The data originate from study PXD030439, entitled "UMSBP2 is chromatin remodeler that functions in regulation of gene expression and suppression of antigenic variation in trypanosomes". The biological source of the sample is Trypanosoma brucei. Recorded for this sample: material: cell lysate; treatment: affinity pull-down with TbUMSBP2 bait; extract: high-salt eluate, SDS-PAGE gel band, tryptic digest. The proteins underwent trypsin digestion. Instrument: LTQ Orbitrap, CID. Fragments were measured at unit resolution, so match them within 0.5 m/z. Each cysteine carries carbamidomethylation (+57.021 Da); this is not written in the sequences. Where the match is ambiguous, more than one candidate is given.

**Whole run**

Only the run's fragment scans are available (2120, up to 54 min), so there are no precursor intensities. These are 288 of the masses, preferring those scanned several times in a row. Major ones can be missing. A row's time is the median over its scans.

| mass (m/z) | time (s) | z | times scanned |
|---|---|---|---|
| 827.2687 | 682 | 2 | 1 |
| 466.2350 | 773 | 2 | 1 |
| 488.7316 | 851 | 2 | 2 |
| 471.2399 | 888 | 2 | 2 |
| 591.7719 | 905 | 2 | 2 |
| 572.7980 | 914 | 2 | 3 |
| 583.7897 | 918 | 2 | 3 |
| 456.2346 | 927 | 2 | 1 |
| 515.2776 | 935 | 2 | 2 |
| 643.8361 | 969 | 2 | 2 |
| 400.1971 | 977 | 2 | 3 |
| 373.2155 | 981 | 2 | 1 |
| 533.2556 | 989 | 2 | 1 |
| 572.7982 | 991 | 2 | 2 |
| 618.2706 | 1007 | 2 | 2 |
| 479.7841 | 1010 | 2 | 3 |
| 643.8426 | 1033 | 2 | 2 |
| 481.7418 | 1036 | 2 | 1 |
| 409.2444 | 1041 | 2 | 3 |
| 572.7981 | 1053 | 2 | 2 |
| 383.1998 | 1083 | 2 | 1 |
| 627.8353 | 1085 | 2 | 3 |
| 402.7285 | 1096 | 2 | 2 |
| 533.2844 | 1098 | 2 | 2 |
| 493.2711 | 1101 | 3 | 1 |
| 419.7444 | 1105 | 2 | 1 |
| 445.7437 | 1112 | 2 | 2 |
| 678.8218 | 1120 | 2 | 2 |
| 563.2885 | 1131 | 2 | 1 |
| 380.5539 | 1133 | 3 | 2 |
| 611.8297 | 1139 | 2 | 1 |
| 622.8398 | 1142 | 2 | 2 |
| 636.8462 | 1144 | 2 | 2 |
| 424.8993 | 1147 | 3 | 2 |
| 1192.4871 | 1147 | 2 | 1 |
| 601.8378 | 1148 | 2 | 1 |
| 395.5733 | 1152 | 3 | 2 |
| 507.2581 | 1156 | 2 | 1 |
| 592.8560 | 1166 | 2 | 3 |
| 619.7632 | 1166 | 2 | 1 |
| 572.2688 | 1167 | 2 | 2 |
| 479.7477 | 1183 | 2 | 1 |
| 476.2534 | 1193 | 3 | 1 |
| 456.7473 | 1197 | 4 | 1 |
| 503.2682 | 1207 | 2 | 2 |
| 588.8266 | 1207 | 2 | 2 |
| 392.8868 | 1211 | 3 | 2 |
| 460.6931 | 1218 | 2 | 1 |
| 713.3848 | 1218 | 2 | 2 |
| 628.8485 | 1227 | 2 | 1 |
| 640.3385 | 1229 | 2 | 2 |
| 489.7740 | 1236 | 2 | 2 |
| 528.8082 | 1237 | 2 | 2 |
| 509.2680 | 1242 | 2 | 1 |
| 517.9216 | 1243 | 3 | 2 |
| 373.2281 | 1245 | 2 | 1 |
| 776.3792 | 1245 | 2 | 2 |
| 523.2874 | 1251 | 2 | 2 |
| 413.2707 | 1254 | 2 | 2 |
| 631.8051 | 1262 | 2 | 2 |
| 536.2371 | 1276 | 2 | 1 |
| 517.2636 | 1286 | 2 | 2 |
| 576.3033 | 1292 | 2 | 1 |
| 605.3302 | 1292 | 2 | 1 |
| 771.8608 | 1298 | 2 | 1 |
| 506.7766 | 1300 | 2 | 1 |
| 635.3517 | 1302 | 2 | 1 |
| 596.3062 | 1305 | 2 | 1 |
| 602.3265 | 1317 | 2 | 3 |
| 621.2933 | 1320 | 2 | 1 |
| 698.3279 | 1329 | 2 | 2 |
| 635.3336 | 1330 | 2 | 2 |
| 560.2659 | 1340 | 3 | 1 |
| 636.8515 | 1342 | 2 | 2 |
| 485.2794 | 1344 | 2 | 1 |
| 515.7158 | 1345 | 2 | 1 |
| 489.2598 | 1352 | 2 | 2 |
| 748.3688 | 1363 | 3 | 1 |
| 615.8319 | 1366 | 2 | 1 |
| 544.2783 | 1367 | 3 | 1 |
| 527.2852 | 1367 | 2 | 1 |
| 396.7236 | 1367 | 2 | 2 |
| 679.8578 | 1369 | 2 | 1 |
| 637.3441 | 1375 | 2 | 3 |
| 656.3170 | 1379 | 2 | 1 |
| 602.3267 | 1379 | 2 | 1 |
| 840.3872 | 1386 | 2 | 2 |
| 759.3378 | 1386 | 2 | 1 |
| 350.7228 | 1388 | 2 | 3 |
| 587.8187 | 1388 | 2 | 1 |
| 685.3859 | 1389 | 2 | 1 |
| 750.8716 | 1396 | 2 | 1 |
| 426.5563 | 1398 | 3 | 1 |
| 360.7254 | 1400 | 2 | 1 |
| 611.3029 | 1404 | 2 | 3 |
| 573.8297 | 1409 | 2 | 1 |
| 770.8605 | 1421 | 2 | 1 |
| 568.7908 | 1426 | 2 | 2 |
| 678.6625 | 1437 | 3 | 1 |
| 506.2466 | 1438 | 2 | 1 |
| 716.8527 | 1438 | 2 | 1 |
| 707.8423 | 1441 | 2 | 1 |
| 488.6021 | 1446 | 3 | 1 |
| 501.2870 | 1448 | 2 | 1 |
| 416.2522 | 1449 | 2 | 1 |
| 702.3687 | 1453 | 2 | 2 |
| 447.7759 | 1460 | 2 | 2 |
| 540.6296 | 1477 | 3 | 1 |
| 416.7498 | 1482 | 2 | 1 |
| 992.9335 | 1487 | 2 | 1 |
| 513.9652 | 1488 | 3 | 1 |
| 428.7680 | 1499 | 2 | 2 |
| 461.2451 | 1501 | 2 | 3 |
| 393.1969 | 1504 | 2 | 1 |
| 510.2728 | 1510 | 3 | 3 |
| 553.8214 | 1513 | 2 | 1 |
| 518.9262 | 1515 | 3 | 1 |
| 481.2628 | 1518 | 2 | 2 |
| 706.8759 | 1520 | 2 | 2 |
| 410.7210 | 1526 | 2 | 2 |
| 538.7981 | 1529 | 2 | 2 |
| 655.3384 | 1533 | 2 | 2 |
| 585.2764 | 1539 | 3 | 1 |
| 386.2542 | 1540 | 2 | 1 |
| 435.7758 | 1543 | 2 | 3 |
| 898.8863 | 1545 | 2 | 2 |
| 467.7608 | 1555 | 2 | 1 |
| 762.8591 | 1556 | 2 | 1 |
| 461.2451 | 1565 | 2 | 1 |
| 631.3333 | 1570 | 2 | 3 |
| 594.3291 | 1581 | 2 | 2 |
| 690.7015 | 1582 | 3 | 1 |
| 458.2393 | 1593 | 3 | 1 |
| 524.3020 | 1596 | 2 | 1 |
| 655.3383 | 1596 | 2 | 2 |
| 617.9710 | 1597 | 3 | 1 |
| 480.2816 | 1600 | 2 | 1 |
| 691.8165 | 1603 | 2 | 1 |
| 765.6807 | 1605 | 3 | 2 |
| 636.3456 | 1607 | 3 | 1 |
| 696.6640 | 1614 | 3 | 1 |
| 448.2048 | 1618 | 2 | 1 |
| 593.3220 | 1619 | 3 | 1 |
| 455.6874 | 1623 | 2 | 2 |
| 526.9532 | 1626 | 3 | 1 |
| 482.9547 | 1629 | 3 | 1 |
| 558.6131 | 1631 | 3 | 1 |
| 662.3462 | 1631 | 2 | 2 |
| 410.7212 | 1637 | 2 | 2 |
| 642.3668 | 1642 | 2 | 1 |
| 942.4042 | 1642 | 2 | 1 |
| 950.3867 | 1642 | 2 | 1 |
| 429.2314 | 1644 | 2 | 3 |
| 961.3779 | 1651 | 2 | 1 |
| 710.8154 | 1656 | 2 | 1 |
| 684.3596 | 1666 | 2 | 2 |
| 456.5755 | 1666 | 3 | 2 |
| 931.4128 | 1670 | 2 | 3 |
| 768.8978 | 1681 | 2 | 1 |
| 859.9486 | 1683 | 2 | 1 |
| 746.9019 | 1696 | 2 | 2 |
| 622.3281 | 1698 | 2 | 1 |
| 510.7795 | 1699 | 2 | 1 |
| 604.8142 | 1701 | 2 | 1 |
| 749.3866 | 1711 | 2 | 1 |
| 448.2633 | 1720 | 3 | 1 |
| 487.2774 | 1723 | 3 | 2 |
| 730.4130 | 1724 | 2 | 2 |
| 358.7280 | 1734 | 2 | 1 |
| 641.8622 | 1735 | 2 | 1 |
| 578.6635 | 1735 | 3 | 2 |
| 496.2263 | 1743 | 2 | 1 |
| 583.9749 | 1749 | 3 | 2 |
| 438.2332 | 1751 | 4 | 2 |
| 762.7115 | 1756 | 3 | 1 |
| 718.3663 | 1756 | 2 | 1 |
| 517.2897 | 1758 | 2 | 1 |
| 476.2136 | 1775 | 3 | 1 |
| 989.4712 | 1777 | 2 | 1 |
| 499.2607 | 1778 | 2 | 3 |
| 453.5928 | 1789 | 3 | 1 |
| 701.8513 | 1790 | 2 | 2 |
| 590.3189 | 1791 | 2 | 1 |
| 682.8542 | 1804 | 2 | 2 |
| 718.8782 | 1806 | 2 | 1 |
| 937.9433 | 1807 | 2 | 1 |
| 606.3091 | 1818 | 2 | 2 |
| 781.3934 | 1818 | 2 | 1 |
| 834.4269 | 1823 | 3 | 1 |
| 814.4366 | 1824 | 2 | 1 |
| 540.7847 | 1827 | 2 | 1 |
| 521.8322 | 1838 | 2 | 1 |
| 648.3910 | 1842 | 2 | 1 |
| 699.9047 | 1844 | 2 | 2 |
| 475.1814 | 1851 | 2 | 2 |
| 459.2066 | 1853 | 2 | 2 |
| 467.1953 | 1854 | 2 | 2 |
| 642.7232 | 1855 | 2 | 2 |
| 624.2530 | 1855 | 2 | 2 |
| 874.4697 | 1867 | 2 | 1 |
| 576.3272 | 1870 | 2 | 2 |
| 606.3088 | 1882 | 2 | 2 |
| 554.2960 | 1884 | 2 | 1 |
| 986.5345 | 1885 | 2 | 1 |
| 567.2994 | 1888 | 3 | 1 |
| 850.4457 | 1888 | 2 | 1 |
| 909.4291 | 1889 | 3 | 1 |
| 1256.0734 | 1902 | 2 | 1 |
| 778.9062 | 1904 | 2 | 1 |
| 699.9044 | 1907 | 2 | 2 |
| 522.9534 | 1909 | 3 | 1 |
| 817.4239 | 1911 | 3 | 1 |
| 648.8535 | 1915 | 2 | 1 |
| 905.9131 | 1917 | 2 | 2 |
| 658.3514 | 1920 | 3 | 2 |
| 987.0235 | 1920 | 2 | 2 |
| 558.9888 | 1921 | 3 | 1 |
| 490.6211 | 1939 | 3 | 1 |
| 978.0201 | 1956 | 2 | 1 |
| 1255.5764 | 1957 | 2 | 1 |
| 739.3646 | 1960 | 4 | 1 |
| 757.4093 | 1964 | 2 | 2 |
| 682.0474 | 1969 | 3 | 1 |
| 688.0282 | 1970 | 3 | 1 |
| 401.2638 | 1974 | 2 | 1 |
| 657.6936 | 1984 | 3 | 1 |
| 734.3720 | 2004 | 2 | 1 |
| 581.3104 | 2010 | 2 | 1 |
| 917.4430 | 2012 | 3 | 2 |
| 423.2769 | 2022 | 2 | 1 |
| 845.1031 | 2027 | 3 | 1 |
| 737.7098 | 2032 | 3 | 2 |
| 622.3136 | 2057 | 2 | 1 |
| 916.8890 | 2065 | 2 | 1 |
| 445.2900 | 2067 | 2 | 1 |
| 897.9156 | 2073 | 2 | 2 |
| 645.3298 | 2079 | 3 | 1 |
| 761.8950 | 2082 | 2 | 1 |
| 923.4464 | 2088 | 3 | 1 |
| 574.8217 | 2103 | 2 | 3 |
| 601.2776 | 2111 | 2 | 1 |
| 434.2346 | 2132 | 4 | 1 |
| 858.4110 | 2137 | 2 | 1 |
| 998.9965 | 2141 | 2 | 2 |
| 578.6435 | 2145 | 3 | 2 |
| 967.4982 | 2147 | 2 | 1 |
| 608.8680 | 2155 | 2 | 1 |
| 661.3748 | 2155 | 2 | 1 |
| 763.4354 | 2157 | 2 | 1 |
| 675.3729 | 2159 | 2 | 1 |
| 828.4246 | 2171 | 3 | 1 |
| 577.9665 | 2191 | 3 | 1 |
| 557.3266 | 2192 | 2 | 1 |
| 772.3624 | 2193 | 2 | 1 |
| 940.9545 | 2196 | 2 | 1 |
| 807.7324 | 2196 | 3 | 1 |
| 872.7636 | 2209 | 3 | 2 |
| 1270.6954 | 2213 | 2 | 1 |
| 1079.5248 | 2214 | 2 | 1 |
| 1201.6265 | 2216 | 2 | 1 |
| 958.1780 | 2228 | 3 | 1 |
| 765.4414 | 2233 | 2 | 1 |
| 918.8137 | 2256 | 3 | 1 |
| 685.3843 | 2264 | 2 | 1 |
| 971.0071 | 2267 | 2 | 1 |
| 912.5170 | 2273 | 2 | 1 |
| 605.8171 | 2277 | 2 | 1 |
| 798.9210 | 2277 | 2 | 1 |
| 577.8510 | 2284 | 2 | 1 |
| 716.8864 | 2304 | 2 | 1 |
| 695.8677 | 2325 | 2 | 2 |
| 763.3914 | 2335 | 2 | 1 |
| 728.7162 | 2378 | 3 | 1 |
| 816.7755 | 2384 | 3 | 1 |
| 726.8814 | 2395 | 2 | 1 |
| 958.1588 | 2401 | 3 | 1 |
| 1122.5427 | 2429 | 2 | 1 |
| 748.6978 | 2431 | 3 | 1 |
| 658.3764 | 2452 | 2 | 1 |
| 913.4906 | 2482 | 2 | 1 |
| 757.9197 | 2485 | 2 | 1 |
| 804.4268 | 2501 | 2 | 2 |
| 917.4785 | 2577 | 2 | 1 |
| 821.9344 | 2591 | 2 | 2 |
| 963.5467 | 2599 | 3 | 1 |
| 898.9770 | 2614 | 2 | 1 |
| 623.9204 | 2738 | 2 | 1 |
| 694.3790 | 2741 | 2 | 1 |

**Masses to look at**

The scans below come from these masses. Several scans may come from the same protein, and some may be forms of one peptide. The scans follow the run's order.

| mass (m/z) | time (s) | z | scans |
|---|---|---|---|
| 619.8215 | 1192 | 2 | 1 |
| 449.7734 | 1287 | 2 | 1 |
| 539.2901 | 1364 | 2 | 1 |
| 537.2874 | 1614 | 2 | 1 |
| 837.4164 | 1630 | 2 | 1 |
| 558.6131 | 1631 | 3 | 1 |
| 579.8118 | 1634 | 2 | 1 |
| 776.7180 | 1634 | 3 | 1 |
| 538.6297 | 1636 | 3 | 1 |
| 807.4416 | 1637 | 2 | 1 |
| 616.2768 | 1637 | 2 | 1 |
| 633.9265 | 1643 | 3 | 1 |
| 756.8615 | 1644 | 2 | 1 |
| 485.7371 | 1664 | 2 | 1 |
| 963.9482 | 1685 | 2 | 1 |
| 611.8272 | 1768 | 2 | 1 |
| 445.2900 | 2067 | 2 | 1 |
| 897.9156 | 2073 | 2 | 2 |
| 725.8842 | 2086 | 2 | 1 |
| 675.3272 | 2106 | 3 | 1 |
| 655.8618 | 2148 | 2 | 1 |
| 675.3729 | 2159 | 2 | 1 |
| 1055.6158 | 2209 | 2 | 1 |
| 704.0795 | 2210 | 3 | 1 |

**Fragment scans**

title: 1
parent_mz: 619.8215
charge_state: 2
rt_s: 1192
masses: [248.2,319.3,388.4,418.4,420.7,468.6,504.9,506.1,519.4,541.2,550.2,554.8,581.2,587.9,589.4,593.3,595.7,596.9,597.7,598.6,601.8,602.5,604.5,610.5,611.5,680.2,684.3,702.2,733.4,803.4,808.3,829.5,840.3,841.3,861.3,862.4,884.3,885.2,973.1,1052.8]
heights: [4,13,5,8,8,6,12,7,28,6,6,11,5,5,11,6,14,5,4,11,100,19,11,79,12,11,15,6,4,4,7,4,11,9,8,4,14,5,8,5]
Fragment annotation: 248.2 is y2 +TK; 319.3 is y3 +A; 418.4 is y4 +V; 519.4 is y5 +T; 733.4 is y7 +TL; 504.9 is y9 2+ +M(ox)Q; 589.4 is b5-H2O; 803.4 is b7-H2O; 610.5 is prec-H2O 2+
Proposed peptide: ETM(ox)QTLTVATK - 0.99

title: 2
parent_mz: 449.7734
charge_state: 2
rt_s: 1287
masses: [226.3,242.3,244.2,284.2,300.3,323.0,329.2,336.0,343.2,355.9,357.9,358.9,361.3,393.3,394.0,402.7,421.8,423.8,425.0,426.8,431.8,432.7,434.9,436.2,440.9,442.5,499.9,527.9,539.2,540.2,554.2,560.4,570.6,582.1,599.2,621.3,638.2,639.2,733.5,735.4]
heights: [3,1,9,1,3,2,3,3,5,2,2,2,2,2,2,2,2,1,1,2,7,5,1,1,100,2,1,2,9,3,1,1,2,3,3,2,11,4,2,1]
Fragment annotation: 244.2 is y2 +PK; 343.2 is y3 +V; 329.2 is b3 +QLS; 226.3 is y2-H2O; 539.2 is b5-NH3; 638.2 is b6-NH3; 440.9 is prec-H2O 2+; 540.2 is b5-NH3 isotope; 639.2 is b6-NH3 isotope
Proposed peptide: QLSQVVPK - 0.98

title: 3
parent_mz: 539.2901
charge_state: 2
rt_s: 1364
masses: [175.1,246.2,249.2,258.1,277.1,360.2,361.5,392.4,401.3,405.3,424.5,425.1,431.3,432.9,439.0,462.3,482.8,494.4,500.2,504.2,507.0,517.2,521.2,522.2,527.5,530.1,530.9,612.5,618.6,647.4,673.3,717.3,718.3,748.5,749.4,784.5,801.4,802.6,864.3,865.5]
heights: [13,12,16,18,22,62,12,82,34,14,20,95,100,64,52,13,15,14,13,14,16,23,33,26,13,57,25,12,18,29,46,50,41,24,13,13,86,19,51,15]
Fragment annotation: 175.1 is y1 +R; 246.2 is y2 +A; 360.2 is y3 +N; 431.3 is y4 +A; 673.3 is y6 +EI; 801.4 is y7 +Q; 401.3 is y7 2+; 482.8 is y8 2+ +Y; 277.1 is b2 +LY; 405.3 is b3 +Q; 647.4 is b5 +EI; 517.2 is b4-NH3; 249.2 is a2; 530.1 is prec-H2O 2+; 802.6 is y7 isotope
Proposed peptide: LYQEIANAR - 0.99

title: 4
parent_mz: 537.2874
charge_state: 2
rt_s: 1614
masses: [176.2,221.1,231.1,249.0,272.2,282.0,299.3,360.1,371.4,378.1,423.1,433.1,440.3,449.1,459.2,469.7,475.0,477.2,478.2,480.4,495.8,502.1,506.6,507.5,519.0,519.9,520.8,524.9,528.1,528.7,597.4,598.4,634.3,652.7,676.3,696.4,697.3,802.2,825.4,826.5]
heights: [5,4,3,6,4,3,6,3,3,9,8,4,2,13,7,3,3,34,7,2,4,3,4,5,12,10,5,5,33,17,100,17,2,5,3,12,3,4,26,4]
Fragment annotation: 272.2 is y2 +PR; 597.4 is y5 +PEV; 299.3 is y5 2+; 696.4 is y6 +V; 825.4 is y7 +E; 249.0 is b2 +FT; 378.1 is b3 +E; 477.2 is b4 +V; 231.1 is b2-H2O; 360.1 is b3-H2O; 459.2 is b4-H2O; 221.1 is a2; 449.1 is a4; 528.1 is prec-H2O 2+; 478.2 is b4 isotope; 598.4 is y5 isotope; 697.3 is y6 isotope; 826.5 is y7 isotope
Proposed peptide: FTEVPEVPR - 0.99

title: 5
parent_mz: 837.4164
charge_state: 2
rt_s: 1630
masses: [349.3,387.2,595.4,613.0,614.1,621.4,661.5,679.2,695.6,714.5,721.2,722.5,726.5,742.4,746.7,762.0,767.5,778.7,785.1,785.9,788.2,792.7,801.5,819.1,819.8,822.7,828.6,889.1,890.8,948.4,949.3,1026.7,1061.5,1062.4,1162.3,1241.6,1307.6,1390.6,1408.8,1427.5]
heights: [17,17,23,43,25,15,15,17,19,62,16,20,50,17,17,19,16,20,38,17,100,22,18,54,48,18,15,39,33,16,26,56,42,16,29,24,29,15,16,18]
Fragment annotation: 613.0 is y5; 726.5 is y6 +I; 889.1 is y7 +Y; 1026.7 is y8 +H; 1241.6 is y10 +SQ; 621.4 is y10 2+; 679.2 is y11 2+ +D; 1427.5 is y12 +A; 714.5 is y12 2+; 788.2 is y13 2+ +F; 785.1 is b7; 948.4 is b8 +Y; 1061.5 is b9 +I; 1162.3 is b10 +T; 1307.6 is b11-H2O; 828.6 is prec-H2O 2+; 785.9 is b7 isotope; 1062.4 is b9 isotope
Proposed peptide: VFADSQHYITYTTK - 0.99

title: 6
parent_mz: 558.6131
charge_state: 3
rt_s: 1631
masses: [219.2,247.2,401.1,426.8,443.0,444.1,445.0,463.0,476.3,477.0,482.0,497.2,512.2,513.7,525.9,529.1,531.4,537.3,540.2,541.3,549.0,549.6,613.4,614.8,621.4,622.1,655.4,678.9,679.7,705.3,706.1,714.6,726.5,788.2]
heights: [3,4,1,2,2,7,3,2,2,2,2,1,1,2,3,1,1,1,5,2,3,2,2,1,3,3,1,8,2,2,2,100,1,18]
The same neutral mass as scan 5, in a different charge state and at about the same time. Shared peaks include that scan's y10 2+, y11 2+, y12 2+ and y13 2+.
Fragment annotation: 513.7 is y8 2+; 621.4 is y10 2+ +SQ; 678.9 is y11 2+ +D; 714.6 is y12 2+ +A; 788.2 is y13 2+ +F; 525.9 is y13 3+; 247.2 is b2 +VF; 219.2 is a2
Proposed peptide: VFADSQHYITYTTK - 0.99

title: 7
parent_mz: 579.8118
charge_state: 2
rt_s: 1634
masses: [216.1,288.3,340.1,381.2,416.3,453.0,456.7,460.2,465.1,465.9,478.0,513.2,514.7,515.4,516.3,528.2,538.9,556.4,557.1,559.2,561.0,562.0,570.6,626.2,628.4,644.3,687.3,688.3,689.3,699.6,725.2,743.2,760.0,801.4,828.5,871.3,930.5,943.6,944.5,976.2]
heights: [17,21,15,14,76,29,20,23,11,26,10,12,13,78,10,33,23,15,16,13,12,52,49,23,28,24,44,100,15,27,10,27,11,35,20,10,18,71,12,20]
Fragment annotation: 288.3 is y2 +LR; 416.3 is y3 +Q; 515.4 is y4 +V; 628.4 is y5 +L; 699.6 is y6 +A; 828.5 is y7 +E; 943.6 is y8 +D; 216.1 is b2 +SQ; 460.2 is b4 +DE; 644.3 is b6 +AL; 743.2 is b7 +V; 871.3 is b8 +Q; 513.2 is b5-H2O; 570.6 is prec-H2O 2+; 516.3 is y4 isotope; 944.5 is y8 isotope
Proposed peptide: SQDEALVQLR - 0.99

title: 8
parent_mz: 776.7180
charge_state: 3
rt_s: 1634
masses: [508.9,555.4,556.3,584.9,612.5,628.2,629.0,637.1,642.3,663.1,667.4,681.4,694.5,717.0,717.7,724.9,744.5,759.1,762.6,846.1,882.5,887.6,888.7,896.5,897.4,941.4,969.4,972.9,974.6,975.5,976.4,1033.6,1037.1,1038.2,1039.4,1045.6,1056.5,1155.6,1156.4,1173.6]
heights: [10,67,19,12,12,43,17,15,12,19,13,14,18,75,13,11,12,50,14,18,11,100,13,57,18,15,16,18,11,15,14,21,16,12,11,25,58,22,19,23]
Fragment annotation: 555.4 is y5; 896.5 is y8 +PED; 1056.5 is y9 +C; 1155.6 is y10 +V; 642.3 is y11 2+ +K; 1037.1 is y18 2+; 974.6 is b8; 1045.6 is b9 +A; 1173.6 is b10 +K; 637.1 is b11 2+ +V; 717.0 is b12 2+ +C; 887.6 is b15 2+ +PED; 556.3 is y5 isotope; 897.4 is y8 isotope; 1156.4 is y10 isotope
Proposed peptide: VRPFTDEEAKVCPEDSPVPR - 0.90

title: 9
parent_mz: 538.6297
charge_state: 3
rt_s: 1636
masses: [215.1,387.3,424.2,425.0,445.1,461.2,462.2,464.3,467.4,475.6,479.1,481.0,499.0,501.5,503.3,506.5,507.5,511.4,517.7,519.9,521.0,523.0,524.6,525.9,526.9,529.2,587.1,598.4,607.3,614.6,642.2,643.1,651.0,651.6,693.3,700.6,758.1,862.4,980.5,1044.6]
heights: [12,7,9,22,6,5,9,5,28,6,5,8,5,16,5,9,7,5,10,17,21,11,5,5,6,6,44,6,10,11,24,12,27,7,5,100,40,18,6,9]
Fragment annotation: 387.3 is y3 +IVR; 501.5 is y4 +N; 1044.6 is y9; 523.0 is y9 2+; 587.1 is y10 2+ +K; 651.0 is y11 2+ +Q; 700.6 is y12 2+ +V; 467.4 is y12 3+; 758.1 is y13 2+ +D; 215.1 is b2 +VD; 424.2 is b4-H2O; 614.6 is b11 2+ or y5
Proposed peptide: VDVQKPADM(ox)LNIVR - 0.99

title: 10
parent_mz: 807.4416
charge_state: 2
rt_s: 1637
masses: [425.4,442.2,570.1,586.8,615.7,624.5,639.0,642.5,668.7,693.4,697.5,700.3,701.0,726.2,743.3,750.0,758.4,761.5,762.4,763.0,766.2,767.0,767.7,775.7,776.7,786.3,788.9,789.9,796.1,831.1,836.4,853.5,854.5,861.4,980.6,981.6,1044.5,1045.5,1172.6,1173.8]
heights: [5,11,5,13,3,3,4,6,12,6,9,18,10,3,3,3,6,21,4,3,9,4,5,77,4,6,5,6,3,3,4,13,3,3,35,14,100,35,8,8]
The same neutral mass as scan 9, at another charge and at about the same time. Recurring here: that scan's y9, y10 2+ and y12 2+.
Fragment annotation: 761.5 is y6; 1044.5 is y9 +PAD; 1172.6 is y10 +K; 586.8 is y10 2+; 700.3 is y12 2+ +VQ; 442.2 is b4; 853.5 is b8; 836.4 is b8-NH3; 762.4 is y6 isotope; 854.5 is b8 isotope; 1045.5 is y9 isotope
Proposed peptide: VDVQKPADM(ox)LNIVR - 0.90

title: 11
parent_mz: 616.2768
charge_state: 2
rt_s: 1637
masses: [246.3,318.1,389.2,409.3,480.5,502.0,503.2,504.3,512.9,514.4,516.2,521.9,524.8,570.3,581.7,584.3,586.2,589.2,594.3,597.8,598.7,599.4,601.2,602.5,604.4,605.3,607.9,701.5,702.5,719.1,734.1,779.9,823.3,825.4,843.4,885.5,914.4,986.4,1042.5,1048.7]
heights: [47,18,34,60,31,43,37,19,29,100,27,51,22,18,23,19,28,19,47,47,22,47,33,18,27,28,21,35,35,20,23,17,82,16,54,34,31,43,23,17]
Fragment annotation: 246.3 is y2 +AR; 409.3 is y3 +Y; 480.5 is y4 +A; 843.4 is y7 +DTF; 914.4 is y8 +A; 1042.5 is y9 +Q; 521.9 is y9 2+; 318.1 is b2 +(ac)-M(ox)Q; 389.2 is b3 +A; 605.3 is b5 +DT; 823.3 is b7 +FA; 986.4 is b8 +Y; 825.4 is y7-H2O; 512.9 is y9-H2O 2+
Proposed peptide: (ac)-M(ox)QADTFAYAR - 0.99

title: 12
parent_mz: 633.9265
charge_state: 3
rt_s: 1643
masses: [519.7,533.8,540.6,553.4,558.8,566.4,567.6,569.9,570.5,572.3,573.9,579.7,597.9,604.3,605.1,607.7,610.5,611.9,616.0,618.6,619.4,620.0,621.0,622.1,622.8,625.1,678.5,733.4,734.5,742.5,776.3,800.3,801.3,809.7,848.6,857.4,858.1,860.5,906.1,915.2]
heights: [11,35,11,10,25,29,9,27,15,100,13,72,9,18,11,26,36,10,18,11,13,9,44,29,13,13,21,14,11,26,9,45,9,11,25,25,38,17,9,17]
Fragment annotation: nothing assigned
Proposed peptide: none found

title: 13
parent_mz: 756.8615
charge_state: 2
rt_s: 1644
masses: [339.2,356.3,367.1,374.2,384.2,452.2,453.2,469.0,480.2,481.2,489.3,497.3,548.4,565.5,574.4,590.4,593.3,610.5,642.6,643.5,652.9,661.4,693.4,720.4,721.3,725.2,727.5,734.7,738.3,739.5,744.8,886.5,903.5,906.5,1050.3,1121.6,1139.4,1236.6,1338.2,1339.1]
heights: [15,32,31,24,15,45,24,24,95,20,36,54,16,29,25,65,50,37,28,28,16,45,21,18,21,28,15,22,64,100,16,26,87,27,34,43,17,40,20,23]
Fragment annotation: 489.3 is y4; 590.4 is y5 +T; 661.4 is y6 +A; 903.5 is y8 +QN; 452.2 is y8 2+; 1121.6 is y10 +AF; 1236.6 is y11 +D; 738.3 is b6; 356.3 is y3-H2O; 886.5 is y8-NH3; 720.4 is b6-H2O; 721.3 is b6-NH3; 906.5 is b8-NH3; 374.2 is y3 or b3-H2O
Proposed peptide: IYDAFQNATDAQR - 0.99

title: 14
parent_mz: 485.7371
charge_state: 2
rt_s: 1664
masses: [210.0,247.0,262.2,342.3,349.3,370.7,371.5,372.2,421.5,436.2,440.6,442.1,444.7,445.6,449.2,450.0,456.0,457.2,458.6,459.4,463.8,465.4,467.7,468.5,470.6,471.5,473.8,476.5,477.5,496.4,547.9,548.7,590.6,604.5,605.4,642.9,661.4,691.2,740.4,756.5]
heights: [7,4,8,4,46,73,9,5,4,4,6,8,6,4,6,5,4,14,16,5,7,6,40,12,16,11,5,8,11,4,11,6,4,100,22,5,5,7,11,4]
Fragment annotation: 262.2 is y2 +SR; 349.3 is y3 +S; 496.4 is y4 +F; 740.4 is y6 +PF; 370.7 is y6 2+; 457.2 is b4-H2O; 691.2 is b6-H2O
Proposed peptide: ETPFFSSR - 0.95

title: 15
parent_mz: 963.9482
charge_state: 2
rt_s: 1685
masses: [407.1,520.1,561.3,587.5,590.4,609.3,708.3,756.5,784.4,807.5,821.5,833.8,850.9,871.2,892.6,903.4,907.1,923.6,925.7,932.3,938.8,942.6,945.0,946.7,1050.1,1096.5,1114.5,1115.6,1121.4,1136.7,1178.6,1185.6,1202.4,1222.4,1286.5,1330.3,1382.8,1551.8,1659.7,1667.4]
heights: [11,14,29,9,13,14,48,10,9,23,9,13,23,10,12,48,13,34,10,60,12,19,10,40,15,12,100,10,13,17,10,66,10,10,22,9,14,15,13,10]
Fragment annotation: 561.3 is y7; 708.3 is y8 +M(ox); 807.5 is y9 +V; 1114.5 is y11 +FC; 1185.6 is y12 +A; 1286.5 is y13 +T; 850.9 is y17 2+; 1551.8 is b15; 1096.5 is y11-H2O; 784.4 is y16-H2O 2+; 942.6 is b9-H2O; 1115.6 is y11 isotope
Proposed peptide: ILDGQNTAFCVM(ox)GGAGSGR - 0.99

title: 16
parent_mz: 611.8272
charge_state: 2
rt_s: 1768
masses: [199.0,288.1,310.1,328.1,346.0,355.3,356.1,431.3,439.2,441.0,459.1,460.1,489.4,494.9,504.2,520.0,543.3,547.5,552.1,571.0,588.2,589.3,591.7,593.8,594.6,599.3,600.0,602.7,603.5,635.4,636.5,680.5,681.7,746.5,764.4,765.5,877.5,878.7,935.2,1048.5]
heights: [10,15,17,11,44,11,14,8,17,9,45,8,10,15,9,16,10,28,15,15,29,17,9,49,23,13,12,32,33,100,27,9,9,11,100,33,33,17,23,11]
Fragment annotation: 288.1 is y2 +LR; 635.4 is y5 +PHI; 764.4 is y6 +E; 877.5 is y7 +I; 439.2 is y7 2+; 504.2 is y8 2+ +E; 547.5 is y9 2+ +S; 346.0 is b3 +(ac)-SSE; 459.1 is b4 +I; 588.2 is b5 +E; 935.2 is b8 +PHI; 1048.5 is b9 +L; 199.0 is b2-H2O; 328.1 is b3-H2O; 431.3 is a4; 602.7 is prec-H2O 2+; 460.1 is b4 isotope; 636.5 is y5 isotope; 765.5 is y6 isotope
Proposed peptide: (ac)-SSEIEPHILR - 0.99

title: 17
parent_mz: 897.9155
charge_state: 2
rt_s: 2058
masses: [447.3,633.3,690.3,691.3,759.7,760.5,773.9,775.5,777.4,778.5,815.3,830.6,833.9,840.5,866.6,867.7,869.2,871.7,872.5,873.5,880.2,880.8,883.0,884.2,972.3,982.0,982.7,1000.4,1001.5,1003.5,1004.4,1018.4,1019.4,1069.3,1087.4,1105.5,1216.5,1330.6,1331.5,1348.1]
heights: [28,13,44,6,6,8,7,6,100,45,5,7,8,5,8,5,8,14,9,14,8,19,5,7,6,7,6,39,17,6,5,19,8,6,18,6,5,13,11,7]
Fragment annotation: nothing assigned
Proposed peptide: no reliable match

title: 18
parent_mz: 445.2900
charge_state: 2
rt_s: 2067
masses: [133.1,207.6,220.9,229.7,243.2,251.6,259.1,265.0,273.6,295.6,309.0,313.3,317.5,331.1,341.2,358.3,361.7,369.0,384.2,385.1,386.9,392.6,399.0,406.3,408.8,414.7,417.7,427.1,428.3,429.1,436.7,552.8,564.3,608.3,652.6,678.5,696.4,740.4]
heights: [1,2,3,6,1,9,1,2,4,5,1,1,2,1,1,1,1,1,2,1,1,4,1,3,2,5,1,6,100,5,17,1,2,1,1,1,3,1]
Fragment annotation: nothing assigned
Proposed peptide: no peptide assigned

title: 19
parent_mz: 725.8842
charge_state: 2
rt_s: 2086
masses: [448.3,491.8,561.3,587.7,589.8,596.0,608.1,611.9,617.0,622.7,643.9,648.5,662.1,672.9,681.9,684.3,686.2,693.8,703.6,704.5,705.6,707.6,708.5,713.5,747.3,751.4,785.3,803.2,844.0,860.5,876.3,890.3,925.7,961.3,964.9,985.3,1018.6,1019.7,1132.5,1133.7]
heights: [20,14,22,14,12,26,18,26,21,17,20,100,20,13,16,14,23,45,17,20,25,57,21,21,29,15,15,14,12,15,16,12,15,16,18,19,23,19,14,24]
Fragment annotation: 448.3 is y4; 561.3 is y5 +L; 648.5 is y6 +S; 747.3 is y7 +V; 860.5 is y8 +I; 1018.6 is y10 +GT; 1133.7 is y11 +D; 617.0 is y12 2+ +V; 704.5 is b7; 890.3 is b9 +VS; 1132.5 is b11 +LE; 1019.7 is y10 isotope
Proposed peptide: FAVDGTIVSLEGSR - 0.99

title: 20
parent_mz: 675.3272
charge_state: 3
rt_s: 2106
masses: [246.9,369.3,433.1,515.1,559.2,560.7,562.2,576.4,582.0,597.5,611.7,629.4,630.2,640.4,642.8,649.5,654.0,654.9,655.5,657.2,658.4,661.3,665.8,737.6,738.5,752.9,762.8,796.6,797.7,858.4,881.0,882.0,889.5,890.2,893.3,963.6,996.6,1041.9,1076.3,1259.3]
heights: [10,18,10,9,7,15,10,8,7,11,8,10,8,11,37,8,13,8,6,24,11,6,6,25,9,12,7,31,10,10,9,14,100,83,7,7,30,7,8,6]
Fragment annotation: 640.4 is y6; 737.6 is y7 +P; 369.3 is y7 2+; 515.1 is y9 2+ +YQ; 752.9 is y13 2+; 796.6 is y14 2+ +S; 889.5 is y15 2+ +W; 642.8 is y16 3+ +M(ox); 246.9 is b2 +VM(ox); 996.6 is b8; 762.8 is b13-H2O 2+; 433.1 is b3 or y8 2+; 738.5 is y7 isotope
Proposed peptide: VM(ox)WSFVDDYQPSAVVHK - 0.99

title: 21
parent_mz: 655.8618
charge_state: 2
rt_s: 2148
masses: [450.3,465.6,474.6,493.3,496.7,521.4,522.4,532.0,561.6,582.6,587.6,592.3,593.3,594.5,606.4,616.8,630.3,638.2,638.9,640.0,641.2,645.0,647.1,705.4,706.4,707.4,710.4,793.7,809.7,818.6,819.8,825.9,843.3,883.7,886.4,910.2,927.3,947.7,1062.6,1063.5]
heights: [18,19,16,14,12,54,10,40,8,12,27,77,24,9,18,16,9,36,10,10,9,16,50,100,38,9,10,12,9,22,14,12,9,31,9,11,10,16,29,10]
Fragment annotation: 450.3 is y3 +FKR; 521.4 is y4 +A; 592.3 is y5 +A; 705.4 is y6 +L; 818.6 is y7 +I; 947.7 is y8 +E; 474.6 is y8 2+; 1062.6 is y9 +D; 532.0 is y9 2+; 582.6 is y10 2+ +T; 493.3 is b4; 606.4 is b5 +I; 647.1 is prec-H2O 2+; 522.4 is y4 isotope; 593.3 is y5 isotope; 706.4 is y6 isotope; 1063.5 is y9 isotope
Proposed peptide: FTDEILAAFKR - 0.99

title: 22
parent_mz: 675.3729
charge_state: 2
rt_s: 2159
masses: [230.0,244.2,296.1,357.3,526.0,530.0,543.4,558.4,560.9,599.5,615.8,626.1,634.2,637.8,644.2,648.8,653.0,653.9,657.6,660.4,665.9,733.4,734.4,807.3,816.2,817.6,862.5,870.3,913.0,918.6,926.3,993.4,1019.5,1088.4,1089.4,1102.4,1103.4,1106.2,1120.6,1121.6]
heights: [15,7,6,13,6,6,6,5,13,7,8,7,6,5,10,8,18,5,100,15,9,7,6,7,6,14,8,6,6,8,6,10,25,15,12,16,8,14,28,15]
Fragment annotation: 244.2 is y2 +PK; 357.3 is y3 +L; 599.5 is y5 +EL; 817.6 is y7 +FA; 918.6 is y8 +T; 1019.5 is y9 +T; 1120.6 is y10 +T; 560.9 is y10 2+; 230.0 is b2 +TQ; 993.4 is b9; 615.8 is y11-H2O 2+; 733.4 is b7-H2O; 862.5 is b8-H2O; 1088.4 is b10-H2O; 1089.4 is b10-H2O isotope; 1121.6 is y10 isotope
Proposed peptide: TQTTTFAELLPK - 0.99

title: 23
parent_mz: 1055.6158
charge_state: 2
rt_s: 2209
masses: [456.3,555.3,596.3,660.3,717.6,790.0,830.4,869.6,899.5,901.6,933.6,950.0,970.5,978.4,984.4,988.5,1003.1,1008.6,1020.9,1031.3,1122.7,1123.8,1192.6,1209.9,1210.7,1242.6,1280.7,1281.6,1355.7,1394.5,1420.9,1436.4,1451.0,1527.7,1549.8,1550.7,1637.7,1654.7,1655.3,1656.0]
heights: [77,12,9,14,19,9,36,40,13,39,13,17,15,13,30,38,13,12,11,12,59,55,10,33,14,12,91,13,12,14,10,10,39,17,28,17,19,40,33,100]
Fragment annotation: 456.3 is y4; 555.3 is y5 +V; 869.6 is y8 +NSL; 1122.7 is y11 +GPV; 1209.9 is y12 +S; 1280.7 is y13 +A; 1451.0 is y15 +GI; 1549.8 is y16 +V; 984.4 is y20 2+; 660.3 is b7; 717.6 is b8 +G; 830.4 is b9 +I; 901.6 is b10 +A; 988.5 is b11 +S; 1355.7 is b15; 1192.6 is y12-NH3; 596.3 is y12-H2O 2+; 970.5 is b11-H2O; 1210.7 is y12 isotope; 1281.6 is y13 isotope; 1550.7 is y16 isotope
Proposed peptide: AAPHAIVGIASGPVNSLVPLAR - 0.98

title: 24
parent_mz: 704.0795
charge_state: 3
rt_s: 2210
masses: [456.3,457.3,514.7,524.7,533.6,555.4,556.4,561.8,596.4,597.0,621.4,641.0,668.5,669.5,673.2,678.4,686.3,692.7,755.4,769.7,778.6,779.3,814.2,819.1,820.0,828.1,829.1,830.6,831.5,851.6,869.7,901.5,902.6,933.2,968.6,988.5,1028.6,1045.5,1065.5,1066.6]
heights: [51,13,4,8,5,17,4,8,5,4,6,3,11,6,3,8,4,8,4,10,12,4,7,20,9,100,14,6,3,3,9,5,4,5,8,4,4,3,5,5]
Same neutral mass as scan 23, in a different charge state and at about the same time. The peaks in common include that scan's b9, b10, b11, y4, y5 and y8.
Fragment annotation: 456.3 is y4; 555.4 is y5 +V; 668.5 is y6 +L; 755.4 is y7 +S; 869.7 is y8 +N; 561.8 is y11 2+ +GPV; 641.0 is y13 2+ +AS; 830.6 is b9; 901.5 is b10 +A; 988.5 is b11 +S; 1045.5 is b12 +G; 621.4 is b14 2+ +PV; 678.4 is b15 2+ +N; 778.6 is b17 2+ +SL; 828.1 is b18 2+ +V; 933.2 is b20 2+ +PL; 851.6 is y8-H2O; 769.7 is b17-H2O 2+; 819.1 is b18-H2O 2+; 457.3 is y4 isotope; 556.4 is y5 isotope; 669.5 is y6 isotope; 831.5 is b9 isotope
Proposed peptide: AAPHAIVGIASGPVNSLVPLAR - 0.99

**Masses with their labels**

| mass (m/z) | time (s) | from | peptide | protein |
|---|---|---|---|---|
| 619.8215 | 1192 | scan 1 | ETM(ox)QTLTVATK | Kinesin-like protein, putative (Q383K3) |
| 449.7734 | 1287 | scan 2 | QLSQVVPK | Kinesin-like protein, putative (Q383K3) |
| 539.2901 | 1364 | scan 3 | LYQEIANAR | Mitogen-activated protein kinase (Q38B88) |
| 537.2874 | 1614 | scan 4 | FTEVPEVPR | Tb07.5F10.700 |
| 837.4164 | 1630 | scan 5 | VFADSQHYITYTTK | Tb07.5F10.700 |
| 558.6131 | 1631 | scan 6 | VFADSQHYITYTTK | Tb07.5F10.700 |
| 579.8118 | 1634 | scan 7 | SQDEALVQLR | Kinesin-like protein, putative (Q383K3) |
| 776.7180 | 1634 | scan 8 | VRPFTDEEAKVCPEDSPVPR | Kinesin-like protein, putative (Q383K3) |
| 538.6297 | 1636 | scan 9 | VDVQKPADM(ox)LNIVR | Kinesin-like protein, putative (Q383K3) |
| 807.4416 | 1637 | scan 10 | VDVQKPADM(ox)LNIVR | Kinesin-like protein, putative (Q383K3) |
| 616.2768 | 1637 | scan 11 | (ac)-M(ox)QADTFAYAR | Kinesin-like protein, putative (Q383K3) |
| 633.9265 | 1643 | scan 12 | unknown | - |
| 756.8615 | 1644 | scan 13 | IYDAFQNATDAQR | Mitogen-activated protein kinase (Q38B88) |
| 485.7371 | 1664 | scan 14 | ETPFFSSR | malate dehydrogenase (Q38BZ0) |
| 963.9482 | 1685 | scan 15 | ILDGQNTAFCVM(ox)GGAGSGR | Kinesin-like protein, putative (Q383K3) |
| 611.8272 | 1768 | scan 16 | (ac)-SSEIEPHILR | Mitogen-activated protein kinase (Q38B88) |
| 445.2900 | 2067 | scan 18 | probably a PEG-type polymer or detergent, one of a series with steps of C2H4O | - |
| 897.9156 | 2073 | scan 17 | unknown | - |
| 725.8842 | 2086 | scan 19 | FAVDGTIVSLEGSR | Tb07.5F10.700 |
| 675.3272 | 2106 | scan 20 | VM(ox)WSFVDDYQPSAVVHK | Kinesin-like protein, putative (Q383K3) |
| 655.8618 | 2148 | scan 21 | FTDEILAAFKR | Kinesin-like protein, putative (Q383K3) |
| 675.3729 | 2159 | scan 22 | TQTTTFAELLPK | Mitogen-activated protein kinase (Q38B88) |
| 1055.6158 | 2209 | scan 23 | AAPHAIVGIASGPVNSLVPLAR | malate dehydrogenase (Q38BZ0) |
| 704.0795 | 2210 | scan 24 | AAPHAIVGIASGPVNSLVPLAR | malate dehydrogenase (Q38BZ0) |

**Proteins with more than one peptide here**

- Scans 1, 2, 7, 8, 9, 10, 11, 15, 20 and 21: 9 peptides of Kinesin-like protein, putative (Tb11.01.2530, Q383K3). These scans cover residues 1-10, 15-34, 67-83, 99-117, 137-147, 205-226, 328-338 and 349-358 of its 617 residues.
- Scans 3, 13, 16 and 22: 4 peptides of Mitogen-activated protein kinase (Tb10.70.2070, Q38B88). These scans cover residues 2-11, 44-56, 259-270 and 337-345 of its 442 residues.
- Scans 4, 5, 6 and 19: 3 peptides of Immunodominant antigen, putative (Tb07.5F10.700, Q57UM8). These scans cover residues 28-50 and 276-289 of its 904 residues.
- Scans 14, 23 and 24: 2 peptides of malate dehydrogenase (Tb10.70.5120, Q38BZ0). These scans cover residues 132-153 and 299-306 of its 357 residues.